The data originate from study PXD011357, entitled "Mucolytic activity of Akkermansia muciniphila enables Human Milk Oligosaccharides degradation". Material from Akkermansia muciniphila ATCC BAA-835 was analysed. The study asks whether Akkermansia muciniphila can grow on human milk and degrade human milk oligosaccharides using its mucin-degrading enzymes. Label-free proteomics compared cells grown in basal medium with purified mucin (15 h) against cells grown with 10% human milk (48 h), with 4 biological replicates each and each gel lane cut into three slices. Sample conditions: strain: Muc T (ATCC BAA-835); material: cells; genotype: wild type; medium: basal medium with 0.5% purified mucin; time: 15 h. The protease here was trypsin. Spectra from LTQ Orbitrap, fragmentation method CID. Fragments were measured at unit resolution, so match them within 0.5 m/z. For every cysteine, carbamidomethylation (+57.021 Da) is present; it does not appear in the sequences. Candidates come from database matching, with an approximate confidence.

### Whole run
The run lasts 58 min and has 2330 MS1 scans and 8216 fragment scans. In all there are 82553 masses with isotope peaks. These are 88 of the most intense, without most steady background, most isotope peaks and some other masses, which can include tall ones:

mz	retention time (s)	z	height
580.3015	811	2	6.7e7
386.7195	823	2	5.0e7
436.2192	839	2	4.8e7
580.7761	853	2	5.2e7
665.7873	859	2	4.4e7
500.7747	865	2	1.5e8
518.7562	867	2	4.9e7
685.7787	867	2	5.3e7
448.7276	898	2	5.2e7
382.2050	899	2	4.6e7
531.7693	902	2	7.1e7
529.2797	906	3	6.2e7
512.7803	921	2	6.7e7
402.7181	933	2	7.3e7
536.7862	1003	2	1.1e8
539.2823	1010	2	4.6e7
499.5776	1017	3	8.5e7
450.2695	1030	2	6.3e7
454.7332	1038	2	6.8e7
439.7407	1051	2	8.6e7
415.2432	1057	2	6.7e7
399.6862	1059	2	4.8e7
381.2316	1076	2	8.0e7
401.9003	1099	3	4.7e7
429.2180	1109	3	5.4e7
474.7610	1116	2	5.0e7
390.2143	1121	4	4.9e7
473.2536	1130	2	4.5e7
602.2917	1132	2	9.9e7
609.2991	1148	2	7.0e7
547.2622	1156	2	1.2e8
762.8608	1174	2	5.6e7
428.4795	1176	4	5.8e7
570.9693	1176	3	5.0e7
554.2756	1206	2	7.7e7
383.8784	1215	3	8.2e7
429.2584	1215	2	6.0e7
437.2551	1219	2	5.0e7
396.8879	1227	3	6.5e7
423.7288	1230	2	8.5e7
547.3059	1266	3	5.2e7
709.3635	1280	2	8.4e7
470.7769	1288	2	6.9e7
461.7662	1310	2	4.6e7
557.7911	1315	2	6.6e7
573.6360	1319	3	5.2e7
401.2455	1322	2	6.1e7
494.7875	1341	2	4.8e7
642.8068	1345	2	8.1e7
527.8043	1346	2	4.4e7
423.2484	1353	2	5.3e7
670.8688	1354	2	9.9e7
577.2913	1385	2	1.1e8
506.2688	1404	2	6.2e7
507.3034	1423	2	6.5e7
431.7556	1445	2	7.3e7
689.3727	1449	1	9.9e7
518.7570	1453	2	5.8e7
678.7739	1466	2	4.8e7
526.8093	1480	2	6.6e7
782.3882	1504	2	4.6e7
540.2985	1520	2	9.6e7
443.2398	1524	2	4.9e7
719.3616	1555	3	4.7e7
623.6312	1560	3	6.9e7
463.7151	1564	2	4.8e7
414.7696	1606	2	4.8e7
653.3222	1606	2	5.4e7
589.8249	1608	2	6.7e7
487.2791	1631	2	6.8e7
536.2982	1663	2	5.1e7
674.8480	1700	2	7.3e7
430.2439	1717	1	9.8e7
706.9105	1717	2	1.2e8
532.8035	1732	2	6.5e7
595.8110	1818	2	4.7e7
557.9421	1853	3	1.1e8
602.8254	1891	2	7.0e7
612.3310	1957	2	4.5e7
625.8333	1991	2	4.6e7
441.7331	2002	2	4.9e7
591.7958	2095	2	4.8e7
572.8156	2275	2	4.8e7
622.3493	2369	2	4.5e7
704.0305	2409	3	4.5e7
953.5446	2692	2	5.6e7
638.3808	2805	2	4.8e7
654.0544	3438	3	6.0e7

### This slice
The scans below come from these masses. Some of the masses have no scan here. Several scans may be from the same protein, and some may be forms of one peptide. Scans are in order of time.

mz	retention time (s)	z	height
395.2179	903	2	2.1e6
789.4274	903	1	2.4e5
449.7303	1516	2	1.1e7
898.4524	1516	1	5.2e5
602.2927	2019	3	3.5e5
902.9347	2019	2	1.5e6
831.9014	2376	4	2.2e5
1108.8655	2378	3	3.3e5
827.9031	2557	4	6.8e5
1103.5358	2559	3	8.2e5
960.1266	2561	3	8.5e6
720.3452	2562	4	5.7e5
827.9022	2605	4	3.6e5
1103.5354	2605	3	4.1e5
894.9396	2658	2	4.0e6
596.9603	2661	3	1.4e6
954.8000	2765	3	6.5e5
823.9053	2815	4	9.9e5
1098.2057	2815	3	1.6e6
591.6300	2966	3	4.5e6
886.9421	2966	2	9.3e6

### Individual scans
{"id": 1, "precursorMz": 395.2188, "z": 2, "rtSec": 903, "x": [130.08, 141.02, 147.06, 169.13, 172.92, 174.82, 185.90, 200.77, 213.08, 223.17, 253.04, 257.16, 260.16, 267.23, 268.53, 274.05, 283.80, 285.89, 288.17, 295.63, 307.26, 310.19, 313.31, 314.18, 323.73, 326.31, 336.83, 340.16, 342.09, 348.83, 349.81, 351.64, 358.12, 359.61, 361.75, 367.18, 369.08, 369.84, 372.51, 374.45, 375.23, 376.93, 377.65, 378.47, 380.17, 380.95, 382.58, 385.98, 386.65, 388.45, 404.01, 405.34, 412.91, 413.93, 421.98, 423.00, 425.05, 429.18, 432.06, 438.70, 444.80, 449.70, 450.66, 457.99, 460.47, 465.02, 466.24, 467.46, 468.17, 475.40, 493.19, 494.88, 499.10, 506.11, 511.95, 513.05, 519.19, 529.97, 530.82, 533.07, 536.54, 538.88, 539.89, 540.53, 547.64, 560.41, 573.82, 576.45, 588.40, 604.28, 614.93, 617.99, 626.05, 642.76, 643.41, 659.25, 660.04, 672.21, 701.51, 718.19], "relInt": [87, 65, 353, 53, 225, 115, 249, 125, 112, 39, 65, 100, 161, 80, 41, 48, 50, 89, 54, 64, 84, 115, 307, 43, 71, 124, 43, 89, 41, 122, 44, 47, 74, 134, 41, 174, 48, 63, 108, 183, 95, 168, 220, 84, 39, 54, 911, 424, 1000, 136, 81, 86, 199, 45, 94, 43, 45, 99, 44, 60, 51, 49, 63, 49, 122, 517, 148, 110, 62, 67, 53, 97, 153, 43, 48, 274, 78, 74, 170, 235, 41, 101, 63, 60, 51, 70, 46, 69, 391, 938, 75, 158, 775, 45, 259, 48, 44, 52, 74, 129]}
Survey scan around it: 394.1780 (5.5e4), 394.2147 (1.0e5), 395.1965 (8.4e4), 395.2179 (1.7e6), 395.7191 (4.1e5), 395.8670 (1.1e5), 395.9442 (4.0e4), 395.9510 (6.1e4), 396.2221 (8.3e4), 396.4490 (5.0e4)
ID: ANACILK
Assignment confidence: fairly confident
Runners-up: none
Source protein: Elongation factor G (fusA, B2UMU2)
Marked peaks:
* 386.65 = p-H2O(2+)
* 604.28 = y5
* 147.06 = y1
* 643.41 = b6
* 185.90 = b2
* 533.07 = y4
* 260.16 = y2
* 359.61 = y6(2+)
* 718.19 = y6
* 257.16 = b3
* 169.13 = b2-NH3

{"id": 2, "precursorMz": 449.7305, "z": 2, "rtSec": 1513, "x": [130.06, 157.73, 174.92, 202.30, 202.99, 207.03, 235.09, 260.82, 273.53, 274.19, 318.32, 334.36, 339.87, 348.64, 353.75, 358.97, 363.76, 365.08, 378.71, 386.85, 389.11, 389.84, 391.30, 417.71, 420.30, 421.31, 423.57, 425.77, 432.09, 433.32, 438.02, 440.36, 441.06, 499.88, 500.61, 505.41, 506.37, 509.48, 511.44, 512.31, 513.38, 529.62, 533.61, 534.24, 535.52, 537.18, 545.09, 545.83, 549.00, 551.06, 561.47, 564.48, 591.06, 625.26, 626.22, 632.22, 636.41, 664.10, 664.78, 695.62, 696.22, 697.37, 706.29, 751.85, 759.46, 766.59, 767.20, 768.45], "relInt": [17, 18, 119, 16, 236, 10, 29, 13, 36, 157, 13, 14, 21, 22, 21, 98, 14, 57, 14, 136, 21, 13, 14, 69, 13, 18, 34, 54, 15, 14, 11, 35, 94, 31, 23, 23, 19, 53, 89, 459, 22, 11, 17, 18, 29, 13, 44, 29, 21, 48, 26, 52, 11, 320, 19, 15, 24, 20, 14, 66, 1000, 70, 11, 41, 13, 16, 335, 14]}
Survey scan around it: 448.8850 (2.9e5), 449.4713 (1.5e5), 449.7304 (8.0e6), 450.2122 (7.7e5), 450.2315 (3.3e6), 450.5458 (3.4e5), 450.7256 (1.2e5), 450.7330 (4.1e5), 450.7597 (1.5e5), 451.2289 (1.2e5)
ID: MAAIFAM[Oxidation]K
Assignment confidence: confident
Runners-up: none
Source protein: Elongation factor G (fusA, B2UMU2)
Marked peaks:
* 696.22 = y6
* 512.31 = y4
* 767.20 = y7
* 625.26 = y5
* 202.99 = b2
* 274.19 = b3
* 386.85 = b4
* 174.92 = a2
* 697.37 = y6 M+1
* 365.08 = y3
* 348.64 = y6(2+)
* 513.38 = y4 M+1
* 626.22 = y5 M+1

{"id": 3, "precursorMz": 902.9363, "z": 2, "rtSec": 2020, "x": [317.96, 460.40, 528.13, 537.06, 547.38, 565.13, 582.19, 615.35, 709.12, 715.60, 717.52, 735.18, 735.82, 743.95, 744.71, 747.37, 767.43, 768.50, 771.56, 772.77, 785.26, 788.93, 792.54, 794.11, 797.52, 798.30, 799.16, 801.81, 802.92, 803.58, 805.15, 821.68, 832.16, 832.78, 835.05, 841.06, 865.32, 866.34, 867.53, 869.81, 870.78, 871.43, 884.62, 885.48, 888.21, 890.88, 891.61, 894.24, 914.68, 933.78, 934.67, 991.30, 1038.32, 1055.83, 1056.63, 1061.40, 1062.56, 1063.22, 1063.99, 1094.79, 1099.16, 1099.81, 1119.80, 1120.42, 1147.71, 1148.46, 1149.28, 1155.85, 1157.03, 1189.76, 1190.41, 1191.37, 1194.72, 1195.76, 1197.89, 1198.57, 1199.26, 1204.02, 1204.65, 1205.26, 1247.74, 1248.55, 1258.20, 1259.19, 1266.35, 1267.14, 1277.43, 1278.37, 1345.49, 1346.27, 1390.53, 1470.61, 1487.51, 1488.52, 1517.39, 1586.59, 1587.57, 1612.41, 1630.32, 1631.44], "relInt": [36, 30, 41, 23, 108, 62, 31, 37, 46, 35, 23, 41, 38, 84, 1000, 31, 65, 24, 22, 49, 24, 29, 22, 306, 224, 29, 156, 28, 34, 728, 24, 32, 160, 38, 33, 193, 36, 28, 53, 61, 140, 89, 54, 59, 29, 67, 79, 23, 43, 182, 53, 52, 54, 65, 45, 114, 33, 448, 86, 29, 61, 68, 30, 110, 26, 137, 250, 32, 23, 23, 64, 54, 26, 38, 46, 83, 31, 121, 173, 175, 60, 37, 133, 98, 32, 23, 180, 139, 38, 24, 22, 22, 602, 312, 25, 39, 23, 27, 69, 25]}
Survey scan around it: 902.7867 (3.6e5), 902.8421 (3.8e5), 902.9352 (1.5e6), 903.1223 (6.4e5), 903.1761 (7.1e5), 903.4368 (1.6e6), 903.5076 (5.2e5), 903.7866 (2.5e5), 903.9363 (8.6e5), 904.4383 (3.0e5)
ID: AM[Oxidation]VPLSEM[Oxidation]FGYSTAIR
Assignment confidence: confident
Runners-up: none
Source protein: Elongation factor G (fusA, B2UMU2)
Marked peaks:
* 744.71 = y13(2+)
* 1487.51 = y13
* 1488.52 = y13 M+1
* 794.11 = y14(2+)
* 1277.43 = y11
* 1278.37 = y11 M+1
* 1258.20 = b11
* 1061.40 = y9
* 547.38 = y5
* 1259.19 = b11 M+1
* 767.43 = y7
* 1190.41 = y10
* 1038.32 = b9
* 1191.37 = y10 M+1
* 528.13 = b5
* 1586.59 = y14
* 1345.49 = b12
* 615.35 = b6
* 317.96 = b3
* 1062.56 = y9 M+1
* 768.50 = y7 M+1
* 1587.57 = y14 M+1
* 1390.53 = y12
* 1470.61 = y13-NH3

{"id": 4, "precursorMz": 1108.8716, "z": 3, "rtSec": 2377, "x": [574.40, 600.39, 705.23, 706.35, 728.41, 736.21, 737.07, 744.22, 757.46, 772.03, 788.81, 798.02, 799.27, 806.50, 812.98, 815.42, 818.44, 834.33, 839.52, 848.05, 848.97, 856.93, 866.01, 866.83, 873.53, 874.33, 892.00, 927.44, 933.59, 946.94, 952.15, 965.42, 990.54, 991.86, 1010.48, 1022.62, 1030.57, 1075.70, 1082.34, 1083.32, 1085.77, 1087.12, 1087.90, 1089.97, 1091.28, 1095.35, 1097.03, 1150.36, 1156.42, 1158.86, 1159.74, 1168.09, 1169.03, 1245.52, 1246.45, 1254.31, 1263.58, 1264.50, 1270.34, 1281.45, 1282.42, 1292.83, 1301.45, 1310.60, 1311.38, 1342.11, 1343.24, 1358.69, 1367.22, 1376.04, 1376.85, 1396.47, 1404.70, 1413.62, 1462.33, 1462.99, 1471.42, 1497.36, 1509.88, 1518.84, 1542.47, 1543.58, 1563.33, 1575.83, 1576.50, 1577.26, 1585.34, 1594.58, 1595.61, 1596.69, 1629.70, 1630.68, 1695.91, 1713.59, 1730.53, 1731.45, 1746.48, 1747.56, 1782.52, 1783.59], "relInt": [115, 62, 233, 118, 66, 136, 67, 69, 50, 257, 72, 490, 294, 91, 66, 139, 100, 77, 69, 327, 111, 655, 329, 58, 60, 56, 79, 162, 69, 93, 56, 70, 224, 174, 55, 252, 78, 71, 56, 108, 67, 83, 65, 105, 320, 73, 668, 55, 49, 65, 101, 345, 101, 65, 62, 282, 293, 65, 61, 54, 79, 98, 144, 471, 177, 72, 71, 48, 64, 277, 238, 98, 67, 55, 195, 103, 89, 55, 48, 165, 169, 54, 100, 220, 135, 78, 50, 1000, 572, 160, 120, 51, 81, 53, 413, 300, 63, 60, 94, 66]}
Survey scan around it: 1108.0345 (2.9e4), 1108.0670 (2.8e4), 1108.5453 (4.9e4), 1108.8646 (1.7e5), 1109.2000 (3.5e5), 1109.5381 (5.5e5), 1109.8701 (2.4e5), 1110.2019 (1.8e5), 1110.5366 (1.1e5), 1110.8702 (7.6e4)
ID: AKPIM[Oxidation]LEPIM[Oxidation]SVEASTPTDYQGDIMGDLNR
Assignment confidence: confident
Runners-up: none
Source protein: Elongation factor G (fusA, B2UMU2)
Marked peaks:
* 1594.58 = y14
* 856.93 = b16-H2O(2+)
* 1595.61 = y14 M+1
* 798.02 = y14(2+)
* 1310.60 = b24(2+)
* 1730.53 = b16
* 1168.09 = b21(2+)
* 866.01 = b16(2+)
* 848.05 = y15(2+)
* 1731.45 = b16 M+1
* 799.27 = b7
* 1263.58 = y23(2+)
* 772.03 = b14(2+)
* 1022.62 = b19(2+)
* 705.23 = y6
* 990.54 = y9
* 1575.83 = b29(2+)
* 1462.33 = b27(2+)
* 991.86 = y18(2+)
* 1518.84 = b28(2+)
* 927.44 = y17(2+)
* 815.42 = b15(2+)
* 736.21 = b13(2+)
* 1576.50 = y14-H2O
* 1629.70 = b15
* 706.35 = y6 M+1
* 574.40 = y5
* 1563.33 = y28(2+)
* 818.44 = y7
* 1396.47 = y12
* 1782.52 = y16
* 806.50 = b15-H2O(2+)
* 892.00 = y16(2+)
* 1404.70 = b26(2+)
* 1783.59 = y16 M+1
* 1281.45 = y11
* 1630.68 = b15 M+1
* 1156.42 = b10

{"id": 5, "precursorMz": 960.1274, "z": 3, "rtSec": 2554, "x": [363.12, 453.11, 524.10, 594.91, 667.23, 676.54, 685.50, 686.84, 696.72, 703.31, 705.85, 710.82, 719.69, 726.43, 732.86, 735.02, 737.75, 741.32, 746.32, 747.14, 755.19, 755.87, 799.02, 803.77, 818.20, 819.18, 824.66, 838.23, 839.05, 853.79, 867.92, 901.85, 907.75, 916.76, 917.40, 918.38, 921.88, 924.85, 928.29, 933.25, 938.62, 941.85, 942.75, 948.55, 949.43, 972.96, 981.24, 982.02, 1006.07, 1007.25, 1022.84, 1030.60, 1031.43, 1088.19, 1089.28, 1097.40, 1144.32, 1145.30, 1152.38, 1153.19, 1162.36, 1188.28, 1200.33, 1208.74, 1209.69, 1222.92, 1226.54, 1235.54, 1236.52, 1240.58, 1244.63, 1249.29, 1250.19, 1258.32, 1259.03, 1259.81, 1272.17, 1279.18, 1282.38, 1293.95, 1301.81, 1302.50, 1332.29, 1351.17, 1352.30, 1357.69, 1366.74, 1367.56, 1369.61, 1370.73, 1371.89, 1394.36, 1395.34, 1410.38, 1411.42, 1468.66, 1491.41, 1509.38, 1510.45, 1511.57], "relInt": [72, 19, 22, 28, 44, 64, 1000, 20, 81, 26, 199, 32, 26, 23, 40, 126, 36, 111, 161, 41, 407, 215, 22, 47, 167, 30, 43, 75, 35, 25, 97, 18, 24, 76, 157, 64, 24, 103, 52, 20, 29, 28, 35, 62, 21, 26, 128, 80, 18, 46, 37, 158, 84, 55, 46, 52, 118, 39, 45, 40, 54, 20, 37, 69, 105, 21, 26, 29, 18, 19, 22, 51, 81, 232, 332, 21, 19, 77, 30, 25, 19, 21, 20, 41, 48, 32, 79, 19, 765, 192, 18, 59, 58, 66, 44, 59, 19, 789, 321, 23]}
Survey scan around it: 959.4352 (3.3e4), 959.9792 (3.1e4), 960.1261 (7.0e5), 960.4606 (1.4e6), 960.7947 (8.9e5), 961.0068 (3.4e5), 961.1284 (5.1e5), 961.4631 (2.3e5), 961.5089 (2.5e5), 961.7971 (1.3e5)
ID: ASYSM[Oxidation]EPSHFEQVPQNLVDQIVSEK
Assignment confidence: confident
Runners-up: none
Source protein: Elongation factor G (fusA, B2UMU2)
Marked peaks:
* 685.50 = y12(2+)
* 1509.38 = b13
* 1369.61 = y12
* 755.19 = b13(2+)
* 1259.03 = b22(2+)
* 1510.45 = b13 M+1
* 705.85 = b12(2+)
* 1370.73 = y12 M+1
* 818.20 = y7
* 746.32 = b13-H2O(2+)
* 1030.60 = y9
* 917.40 = y8
* 981.24 = b17(2+)
* 735.02 = y13(2+)
* 1144.32 = y10
* 924.85 = b16(2+)
* 867.92 = b15(2+)
* 1031.43 = y9 M+1
* 696.72 = b12-H2O(2+)
* 1366.74 = b24(2+)
* 1279.18 = y22(2+)
* 363.12 = y3
* 1410.38 = b12
* 918.38 = y8 M+1
* 1468.66 = y13
* 1097.40 = y19(2+)
* 803.77 = b14(2+)
* 1152.38 = b20(2+)
* 1411.42 = b12 M+1
* 667.23 = b6-H2O
* 1145.30 = y10 M+1
* 819.18 = y7 M+1
* 1282.38 = b11
* 1235.54 = y21(2+)
* 703.31 = y6
* 799.02 = y14(2+)

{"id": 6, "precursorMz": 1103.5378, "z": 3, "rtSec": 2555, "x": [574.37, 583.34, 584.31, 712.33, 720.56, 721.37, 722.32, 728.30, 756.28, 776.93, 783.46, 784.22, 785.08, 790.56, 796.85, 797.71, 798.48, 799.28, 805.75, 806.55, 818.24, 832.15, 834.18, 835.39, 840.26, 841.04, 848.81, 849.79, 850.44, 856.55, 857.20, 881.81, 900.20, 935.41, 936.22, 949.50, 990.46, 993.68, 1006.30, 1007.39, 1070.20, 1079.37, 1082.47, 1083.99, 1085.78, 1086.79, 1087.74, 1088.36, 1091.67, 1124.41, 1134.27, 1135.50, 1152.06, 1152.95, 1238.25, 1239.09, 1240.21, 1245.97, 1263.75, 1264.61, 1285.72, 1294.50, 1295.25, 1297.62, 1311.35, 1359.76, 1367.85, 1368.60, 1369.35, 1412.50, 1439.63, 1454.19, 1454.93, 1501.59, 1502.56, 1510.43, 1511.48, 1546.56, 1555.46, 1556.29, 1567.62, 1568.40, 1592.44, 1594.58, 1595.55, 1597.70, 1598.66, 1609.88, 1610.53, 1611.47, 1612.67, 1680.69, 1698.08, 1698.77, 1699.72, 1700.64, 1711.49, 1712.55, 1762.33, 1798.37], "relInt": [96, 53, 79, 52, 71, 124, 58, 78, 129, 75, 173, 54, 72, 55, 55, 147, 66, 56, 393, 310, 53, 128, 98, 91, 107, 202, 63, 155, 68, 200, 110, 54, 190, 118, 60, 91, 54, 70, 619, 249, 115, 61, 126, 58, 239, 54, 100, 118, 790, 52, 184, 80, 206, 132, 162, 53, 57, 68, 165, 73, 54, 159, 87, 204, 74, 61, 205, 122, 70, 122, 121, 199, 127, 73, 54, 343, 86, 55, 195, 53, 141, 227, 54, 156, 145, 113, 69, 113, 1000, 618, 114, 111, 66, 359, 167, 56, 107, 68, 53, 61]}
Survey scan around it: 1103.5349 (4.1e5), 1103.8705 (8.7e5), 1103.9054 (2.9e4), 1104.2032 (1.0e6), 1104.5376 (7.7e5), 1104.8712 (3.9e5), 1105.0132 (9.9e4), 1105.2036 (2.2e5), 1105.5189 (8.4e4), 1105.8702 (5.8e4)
Compared with scan 4, this peptide measures about 16.00 Da lighter. The peaks in common include that scan's y5 and y23(2+). Shifted by that mass, divided by the ion's charge: that scan's b7 to 783.46, b27(2+) to 1454.19, b29(2+) to 1567.62, y28(2+) to 1555.46.
ID: AKPIMLEPIMSVEASTPTDYQGDIM[Oxidation]GDLNR
Assignment confidence: confident
Runners-up: none
Source protein: Elongation factor G (fusA, B2UMU2)
Marked peaks:
* 1610.53 = y14
* 1006.30 = y9
* 1611.47 = y14 M+1
* 805.75 = y14(2+)
* 1698.77 = b16
* 1510.43 = b28(2+) or b14
* 1007.39 = y9 M+1
* 1152.06 = b21(2+)
* 1297.62 = y11
* 841.04 = b16-H2O(2+)
* 856.55 = y15(2+)
* 1454.19 = b27(2+)
* 1555.46 = y28(2+)
* 900.20 = y16(2+)
* 1134.27 = y10
* 783.46 = b7
* 1699.72 = b16 M+1
* 1263.75 = y23(2+)
* 1238.25 = b23(2+)
* 1294.50 = b24(2+)
* 849.79 = b16(2+)
* 1567.62 = b29(2+)
* 721.37 = y6
* 1412.50 = y12
* 1439.63 = b13
* 1088.36 = b20(2+)
* 935.41 = y17(2+)
* 1597.70 = b15
* 1680.69 = b16-H2O
* 1711.49 = y15
* 834.18 = y7
* 574.37 = y5
* 1598.66 = b15 M+1
* 1712.55 = y15 M+1
* 722.32 = y6 M+1
* 1124.41 = b10

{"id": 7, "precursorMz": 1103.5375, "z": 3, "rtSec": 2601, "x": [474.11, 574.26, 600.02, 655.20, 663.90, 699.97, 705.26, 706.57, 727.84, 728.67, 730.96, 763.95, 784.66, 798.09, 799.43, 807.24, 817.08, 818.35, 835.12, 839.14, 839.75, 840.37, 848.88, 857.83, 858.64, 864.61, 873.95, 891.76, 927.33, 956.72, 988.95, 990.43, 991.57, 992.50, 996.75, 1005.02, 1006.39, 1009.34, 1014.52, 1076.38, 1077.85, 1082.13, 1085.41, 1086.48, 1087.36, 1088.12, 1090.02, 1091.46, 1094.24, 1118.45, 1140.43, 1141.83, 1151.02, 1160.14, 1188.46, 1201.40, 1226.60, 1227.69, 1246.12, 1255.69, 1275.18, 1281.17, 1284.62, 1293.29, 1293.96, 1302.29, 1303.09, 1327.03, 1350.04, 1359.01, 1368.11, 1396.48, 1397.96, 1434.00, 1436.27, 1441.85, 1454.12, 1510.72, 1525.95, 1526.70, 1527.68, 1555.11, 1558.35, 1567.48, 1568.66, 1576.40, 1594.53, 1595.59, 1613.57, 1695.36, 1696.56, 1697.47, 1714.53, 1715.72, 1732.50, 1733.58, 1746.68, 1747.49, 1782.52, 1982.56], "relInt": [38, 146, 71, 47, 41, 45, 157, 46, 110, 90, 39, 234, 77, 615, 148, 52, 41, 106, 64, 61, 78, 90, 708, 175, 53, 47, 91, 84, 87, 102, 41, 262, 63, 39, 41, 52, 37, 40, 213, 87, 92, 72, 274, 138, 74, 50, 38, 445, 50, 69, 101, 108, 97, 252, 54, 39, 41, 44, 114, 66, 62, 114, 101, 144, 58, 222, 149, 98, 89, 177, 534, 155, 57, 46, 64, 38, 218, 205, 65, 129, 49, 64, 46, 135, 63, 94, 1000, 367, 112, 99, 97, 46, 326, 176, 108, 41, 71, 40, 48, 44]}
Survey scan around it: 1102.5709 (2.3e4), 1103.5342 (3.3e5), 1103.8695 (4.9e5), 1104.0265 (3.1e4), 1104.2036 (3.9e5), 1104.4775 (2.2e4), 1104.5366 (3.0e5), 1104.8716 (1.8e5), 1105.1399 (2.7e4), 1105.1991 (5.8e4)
Same precursor as scan 6. A modification may sit on another residue here, which would move the fragments between the two sites. Recurring here: that scan's b27(2+), b29(2+), y5 and y28(2+).
ID: AKPIM[Oxidation]LEPIMSVEASTPTDYQGDIMGDLNR
Assignment confidence: confident
Runners-up: none
Source protein: Elongation factor G (fusA, B2UMU2)
Marked peaks:
* 1594.53 = y14
* 848.88 = y15(2+) or b16-H2O(2+)
* 798.09 = y14(2+)
* 1368.11 = b25(2+)
* 1595.59 = y14 M+1
* 1714.53 = b16
* 1085.41 = y20(2+)
* 990.43 = y9
* 1160.14 = b21(2+)
* 763.95 = b14(2+)
* 1454.12 = b27(2+)
* 1014.52 = b19(2+)
* 1510.72 = b28(2+)
* 1359.01 = b25-H2O(2+)
* 1715.72 = b16 M+1
* 857.83 = b16(2+)
* 705.26 = y6
* 1396.48 = y12
* 799.43 = b7
* 574.26 = y5
* 1567.48 = b29(2+)
* 1526.70 = b14
* 1246.12 = b23(2+)
* 1613.57 = b15
* 818.35 = y7
* 1140.43 = b10
* 927.33 = y17(2+)
* 891.76 = y16(2+)
* 1118.45 = y10
* 1255.69 = y23(2+)
* 1555.11 = y28(2+)
* 1188.46 = b22(2+)
* 1527.68 = b14 M+1
* 1227.69 = b11
* 663.90 = b12(2+)
* 1009.34 = b9

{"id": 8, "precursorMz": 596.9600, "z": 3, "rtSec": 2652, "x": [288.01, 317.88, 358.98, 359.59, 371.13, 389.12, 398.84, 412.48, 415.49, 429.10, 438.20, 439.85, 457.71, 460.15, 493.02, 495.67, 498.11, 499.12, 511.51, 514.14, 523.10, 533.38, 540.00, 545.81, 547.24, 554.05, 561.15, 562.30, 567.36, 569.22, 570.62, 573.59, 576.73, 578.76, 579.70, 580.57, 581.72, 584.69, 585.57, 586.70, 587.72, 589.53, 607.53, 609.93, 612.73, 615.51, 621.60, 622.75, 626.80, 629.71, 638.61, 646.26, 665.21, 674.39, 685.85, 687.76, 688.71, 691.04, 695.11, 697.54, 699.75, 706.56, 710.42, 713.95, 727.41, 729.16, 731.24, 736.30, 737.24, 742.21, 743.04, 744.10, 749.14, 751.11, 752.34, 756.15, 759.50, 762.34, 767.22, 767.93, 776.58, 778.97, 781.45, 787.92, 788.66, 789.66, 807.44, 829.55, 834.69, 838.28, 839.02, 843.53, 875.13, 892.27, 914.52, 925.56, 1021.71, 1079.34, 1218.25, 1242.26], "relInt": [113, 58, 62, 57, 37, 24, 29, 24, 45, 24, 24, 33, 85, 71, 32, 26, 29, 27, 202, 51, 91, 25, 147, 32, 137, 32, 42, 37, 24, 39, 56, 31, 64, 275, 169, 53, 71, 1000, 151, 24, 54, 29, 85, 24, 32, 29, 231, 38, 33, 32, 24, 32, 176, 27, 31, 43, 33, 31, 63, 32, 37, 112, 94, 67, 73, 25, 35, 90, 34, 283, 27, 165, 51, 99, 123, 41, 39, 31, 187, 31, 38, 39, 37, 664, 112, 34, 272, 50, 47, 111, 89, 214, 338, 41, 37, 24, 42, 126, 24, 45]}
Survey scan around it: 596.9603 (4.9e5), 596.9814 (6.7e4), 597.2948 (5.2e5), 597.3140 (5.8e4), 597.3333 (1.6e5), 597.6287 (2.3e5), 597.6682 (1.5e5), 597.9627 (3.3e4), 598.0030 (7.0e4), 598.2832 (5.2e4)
Against scan 3, this peptide measures about 16.00 Da lighter. Shared peaks include scan 3's b3, y5 and y7. Moved by the same mass, divided by the ion's charge: scan 3's b11 to 1242.26, y13(2+) to 736.30.
ID: AM[Oxidation]VPLSEMFGYSTAIR
Assignment confidence: confident
Runners-up: none
Source protein: Elongation factor G (fusA, B2UMU2)
Marked peaks:
* 875.13 = b8
* 742.21 = b14-H2O(2+)
* 578.76 = y10-H2O(2+)
* 621.60 = b11(2+)
* 511.51 = b9(2+)
* 767.22 = y7
* 665.21 = b12(2+)
* 744.10 = b7
* 540.00 = b10(2+)
* 547.24 = y5
* 1079.34 = b10
* 288.01 = y2
* 706.56 = b13-H2O(2+)
* 751.11 = b14(2+)
* 710.42 = y6
* 523.10 = y9(2+)
* 736.30 = y13(2+)
* 457.71 = y8(2+)
* 460.15 = y4
* 358.98 = y3
* 317.88 = b3
* 1242.26 = b11

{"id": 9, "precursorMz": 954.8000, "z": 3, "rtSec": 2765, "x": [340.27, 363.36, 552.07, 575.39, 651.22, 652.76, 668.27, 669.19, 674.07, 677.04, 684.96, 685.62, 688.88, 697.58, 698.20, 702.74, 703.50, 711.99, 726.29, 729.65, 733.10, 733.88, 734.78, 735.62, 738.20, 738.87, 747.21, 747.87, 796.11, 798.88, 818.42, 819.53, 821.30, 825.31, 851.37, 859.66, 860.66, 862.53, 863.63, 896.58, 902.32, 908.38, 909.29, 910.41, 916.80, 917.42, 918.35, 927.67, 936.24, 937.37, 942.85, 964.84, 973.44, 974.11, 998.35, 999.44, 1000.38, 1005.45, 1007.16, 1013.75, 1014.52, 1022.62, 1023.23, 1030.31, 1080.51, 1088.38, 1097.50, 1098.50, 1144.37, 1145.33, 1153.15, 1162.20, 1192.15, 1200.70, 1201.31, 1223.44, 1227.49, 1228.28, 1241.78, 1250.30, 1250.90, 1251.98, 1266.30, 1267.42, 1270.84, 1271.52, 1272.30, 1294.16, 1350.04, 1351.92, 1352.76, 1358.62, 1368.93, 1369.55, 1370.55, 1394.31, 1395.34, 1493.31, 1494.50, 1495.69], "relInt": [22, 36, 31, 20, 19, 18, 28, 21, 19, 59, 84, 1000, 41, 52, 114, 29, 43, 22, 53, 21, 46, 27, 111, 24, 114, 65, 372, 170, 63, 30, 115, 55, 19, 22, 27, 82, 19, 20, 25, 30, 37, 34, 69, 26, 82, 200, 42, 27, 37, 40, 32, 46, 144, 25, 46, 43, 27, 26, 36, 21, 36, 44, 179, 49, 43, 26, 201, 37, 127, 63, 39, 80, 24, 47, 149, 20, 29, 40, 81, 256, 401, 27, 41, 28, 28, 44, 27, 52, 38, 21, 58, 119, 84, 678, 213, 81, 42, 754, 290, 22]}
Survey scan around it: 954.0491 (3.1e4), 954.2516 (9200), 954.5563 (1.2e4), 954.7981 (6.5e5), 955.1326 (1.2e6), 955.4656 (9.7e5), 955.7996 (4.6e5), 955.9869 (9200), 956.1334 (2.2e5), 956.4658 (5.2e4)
Compared with scan 5, the neutral mass is about 15.98 Da lighter. The peaks in common include scan 5's y7, y8, y9, y12, y12(2+), y13(2+), y14(2+) and y19(2+). Moved by the same mass, divided by the ion's charge: that scan's b11 to 1266.30, b12 to 1394.31, b12(2+) to 698.20, b13 to 1493.31, b13(2+) to 747.21.
ID: ASYSMEPSHFEQVPQNLVDQIVSEK
Assignment confidence: fairly confident
Runners-up: none
Source protein: Elongation factor G (fusA, B2UMU2)
Marked peaks:
* 685.62 = y12(2+)
* 1493.31 = b13
* 1369.55 = y12
* 1250.90 = b22(2+)
* 747.21 = b13(2+)
* 1494.50 = b13 M+1
* 1370.55 = y12 M+1
* 1097.50 = y19(2+)
* 917.42 = y8
* 1023.23 = b18(2+)
* 1201.31 = b21(2+)
* 973.44 = b17(2+)
* 1144.37 = y10 or b20(2+)
* 1358.62 = b24(2+)
* 818.42 = y7
* 698.20 = b12(2+)
* 738.20 = b13-H2O(2+) or a7
* 734.78 = y13(2+)
* 859.66 = b15(2+)
* 916.80 = b16(2+)
* 1241.78 = b22-H2O(2+) or b22-NH3(2+)
* 1394.31 = b12
* 819.53 = y7 M+1
* 1294.16 = b23(2+)
* 1030.31 = y9
* 1080.51 = b19(2+)
* 918.35 = y8 M+1
* 1395.34 = b12 M+1
* 1266.30 = b11
* 798.88 = y14(2+)
* 1227.49 = y21(2+)
* 1267.42 = b11 M+1
* 1005.45 = y17(2+)

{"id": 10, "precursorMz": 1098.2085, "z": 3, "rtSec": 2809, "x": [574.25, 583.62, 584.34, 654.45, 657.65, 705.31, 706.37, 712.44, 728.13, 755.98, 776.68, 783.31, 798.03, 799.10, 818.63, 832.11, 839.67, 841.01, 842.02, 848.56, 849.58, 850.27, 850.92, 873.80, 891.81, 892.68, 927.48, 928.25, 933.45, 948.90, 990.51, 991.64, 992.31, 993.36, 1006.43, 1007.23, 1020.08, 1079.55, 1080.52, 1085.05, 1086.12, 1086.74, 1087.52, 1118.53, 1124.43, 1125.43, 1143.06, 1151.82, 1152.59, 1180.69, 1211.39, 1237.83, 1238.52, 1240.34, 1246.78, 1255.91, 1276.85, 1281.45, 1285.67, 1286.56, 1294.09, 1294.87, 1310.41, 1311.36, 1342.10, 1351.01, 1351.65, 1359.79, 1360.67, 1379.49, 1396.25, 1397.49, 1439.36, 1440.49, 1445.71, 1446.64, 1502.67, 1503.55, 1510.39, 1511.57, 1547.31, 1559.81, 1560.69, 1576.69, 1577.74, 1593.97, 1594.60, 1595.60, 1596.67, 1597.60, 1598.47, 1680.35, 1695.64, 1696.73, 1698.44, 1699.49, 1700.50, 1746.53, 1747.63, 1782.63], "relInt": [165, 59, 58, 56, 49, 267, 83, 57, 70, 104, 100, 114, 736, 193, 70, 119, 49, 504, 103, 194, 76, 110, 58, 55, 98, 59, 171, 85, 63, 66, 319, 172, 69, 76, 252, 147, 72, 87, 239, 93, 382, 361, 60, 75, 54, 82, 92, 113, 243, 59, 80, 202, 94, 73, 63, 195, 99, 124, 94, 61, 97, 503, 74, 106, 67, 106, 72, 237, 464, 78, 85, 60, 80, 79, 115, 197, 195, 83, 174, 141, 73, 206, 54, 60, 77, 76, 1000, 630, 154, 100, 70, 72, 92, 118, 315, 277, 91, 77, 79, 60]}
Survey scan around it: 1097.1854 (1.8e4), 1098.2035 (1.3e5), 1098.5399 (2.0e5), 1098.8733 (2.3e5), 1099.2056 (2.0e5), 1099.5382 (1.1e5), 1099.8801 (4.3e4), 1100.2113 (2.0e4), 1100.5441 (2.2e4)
Against scan 7, this peptide measures about 15.99 Da lighter. The peaks in common include that scan's y9, y10, y14, y14(2+), y16(2+), y17(2+), y20(2+) and y23(2+). Moved by the same mass, divided by the ion's charge: that scan's b7 to 783.31, b9 to 993.36, b10 to 1124.43, b11 to 1211.39, b14(2+) to 755.98.
ID: AKPIMLEPIMSVEASTPTDYQGDIMGDLNR
Assignment confidence: confident
Runners-up: none
Source protein: Elongation factor G (fusA, B2UMU2)
Marked peaks:
* 1594.60 = y14
* 798.03 = y14(2+)
* 1595.60 = y14 M+1
* 841.01 = b16-H2O(2+)
* 1294.87 = b24(2+)
* 990.51 = y9
* 705.31 = y6
* 1006.43 = b19(2+)
* 1559.81 = b29(2+)
* 1446.64 = b27(2+)
* 1255.91 = y23(2+)
* 1502.67 = b28(2+)
* 848.56 = y15(2+)
* 991.64 = y9 M+1
* 927.48 = y17(2+)
* 574.25 = y5
* 1281.45 = y11
* 1696.73 = y15 M+1
* 783.31 = b7
* 1151.82 = b21(2+)
* 850.27 = b16(2+)
* 1351.01 = b25-H2O(2+)
* 755.98 = b14(2+)
* 891.81 = y16(2+)
* 1238.52 = b23(2+)
* 1285.67 = b24-H2O(2+)
* 1085.05 = y20(2+)
* 1143.06 = b21-H2O(2+)
* 1695.64 = y15
* 706.37 = y6 M+1
* 1211.39 = b11
* 993.36 = b9
* 1118.53 = y10
* 1547.31 = y28(2+)
* 948.90 = b18(2+)
* 933.45 = y8
* 1782.63 = y16
* 1576.69 = y14-H2O
* 1180.69 = b22(2+)
* 654.45 = b6
* 1124.43 = b10

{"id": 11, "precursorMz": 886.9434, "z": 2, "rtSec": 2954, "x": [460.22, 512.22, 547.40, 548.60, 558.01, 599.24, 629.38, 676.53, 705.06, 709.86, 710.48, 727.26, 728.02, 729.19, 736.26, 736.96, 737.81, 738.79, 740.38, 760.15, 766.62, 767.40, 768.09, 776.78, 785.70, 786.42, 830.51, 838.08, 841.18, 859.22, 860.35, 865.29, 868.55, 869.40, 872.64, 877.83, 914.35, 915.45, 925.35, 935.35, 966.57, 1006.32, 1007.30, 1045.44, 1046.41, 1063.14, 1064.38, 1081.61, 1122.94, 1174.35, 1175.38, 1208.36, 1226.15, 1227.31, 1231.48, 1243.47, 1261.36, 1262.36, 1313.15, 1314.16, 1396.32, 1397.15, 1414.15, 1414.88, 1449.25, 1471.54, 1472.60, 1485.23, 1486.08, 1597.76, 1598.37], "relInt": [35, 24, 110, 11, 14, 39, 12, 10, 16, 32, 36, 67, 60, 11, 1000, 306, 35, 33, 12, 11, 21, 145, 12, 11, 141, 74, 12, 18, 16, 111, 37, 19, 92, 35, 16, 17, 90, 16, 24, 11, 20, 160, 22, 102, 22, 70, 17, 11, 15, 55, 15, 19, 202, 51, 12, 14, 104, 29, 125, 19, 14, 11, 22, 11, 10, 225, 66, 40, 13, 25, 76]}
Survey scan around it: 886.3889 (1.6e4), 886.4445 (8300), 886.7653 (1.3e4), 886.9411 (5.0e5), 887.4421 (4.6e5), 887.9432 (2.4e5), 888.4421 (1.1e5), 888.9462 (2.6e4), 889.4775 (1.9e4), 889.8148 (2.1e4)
Against scan 8, the neutral mass is about 15.99 Da lighter. The peaks in common include that scan's y4, y5, y7 and y13(2+). Moved by the same mass: that scan's b8 to 859.22, b10 to 1063.14, b11 to 1226.15.
ID: AMVPLSEMFGYSTAIR
Assignment confidence: confident
Runners-up: none
Source protein: Elongation factor G (fusA, B2UMU2)
Marked peaks:
* 736.26 = y13(2+)
* 1471.54 = y13
* 1226.15 = b11
* 1006.32 = b9
* 767.40 = y7
* 785.70 = y14(2+)
* 1313.15 = b12
* 859.22 = b8
* 547.40 = y5
* 1261.36 = y11
* 1045.44 = y9
* 914.35 = y8
* 1598.37 = b15
* 1063.14 = b10
* 727.26 = y13-H2O(2+)
* 1472.60 = y13 M+1
* 1174.35 = y10
* 1227.31 = b11 M+1
* 599.24 = b6
* 860.35 = b8 M+1
* 460.22 = y4
* 1262.36 = y11 M+1
* 512.22 = b5
* 1007.30 = b9 M+1
* 1046.41 = y9 M+1
* 1314.16 = b12 M+1
* 915.45 = y8 M+1
* 1175.38 = y10 M+1
* 548.60 = y5 M+1

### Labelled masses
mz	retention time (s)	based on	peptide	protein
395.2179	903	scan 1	ANACILK	fusA
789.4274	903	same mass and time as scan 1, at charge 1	ANACILK	fusA
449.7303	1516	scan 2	MAAIFAM[Oxidation]K	fusA
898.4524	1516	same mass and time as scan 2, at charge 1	MAAIFAM[Oxidation]K	fusA
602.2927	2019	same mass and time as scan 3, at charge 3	AM[Oxidation]VPLSEM[Oxidation]FGYSTAIR	fusA
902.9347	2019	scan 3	AM[Oxidation]VPLSEM[Oxidation]FGYSTAIR	fusA
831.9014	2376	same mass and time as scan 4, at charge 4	AKPIM[Oxidation]LEPIM[Oxidation]SVEASTPTDYQGDIMGDLNR	fusA
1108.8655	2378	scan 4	AKPIM[Oxidation]LEPIM[Oxidation]SVEASTPTDYQGDIMGDLNR	fusA
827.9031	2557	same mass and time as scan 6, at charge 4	AKPIMLEPIMSVEASTPTDYQGDIM[Oxidation]GDLNR	fusA
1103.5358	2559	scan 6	AKPIMLEPIMSVEASTPTDYQGDIM[Oxidation]GDLNR	fusA
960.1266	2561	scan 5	ASYSM[Oxidation]EPSHFEQVPQNLVDQIVSEK	fusA
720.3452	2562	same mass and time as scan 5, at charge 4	ASYSM[Oxidation]EPSHFEQVPQNLVDQIVSEK	fusA
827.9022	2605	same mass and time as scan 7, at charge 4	AKPIM[Oxidation]LEPIMSVEASTPTDYQGDIMGDLNR	fusA
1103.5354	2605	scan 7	AKPIM[Oxidation]LEPIMSVEASTPTDYQGDIMGDLNR	fusA
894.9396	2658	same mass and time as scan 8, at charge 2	AM[Oxidation]VPLSEMFGYSTAIR	fusA
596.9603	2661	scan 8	AM[Oxidation]VPLSEMFGYSTAIR	fusA
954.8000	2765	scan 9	ASYSMEPSHFEQVPQNLVDQIVSEK	fusA
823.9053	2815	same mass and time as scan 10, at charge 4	AKPIMLEPIMSVEASTPTDYQGDIMGDLNR	fusA
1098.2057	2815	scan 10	AKPIMLEPIMSVEASTPTDYQGDIMGDLNR	fusA
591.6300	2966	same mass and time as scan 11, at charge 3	AMVPLSEMFGYSTAIR	fusA
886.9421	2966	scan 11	AMVPLSEMFGYSTAIR	fusA

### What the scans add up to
- Scans 1, 2, 3, 4, 5, 6, 7, 8, 9, 10 and 11: 5 peptides of Elongation factor G (fusA, B2UMU2). These scans cover residues 606-613, 619-648, 660-682 and 689-713 of its 715 residues.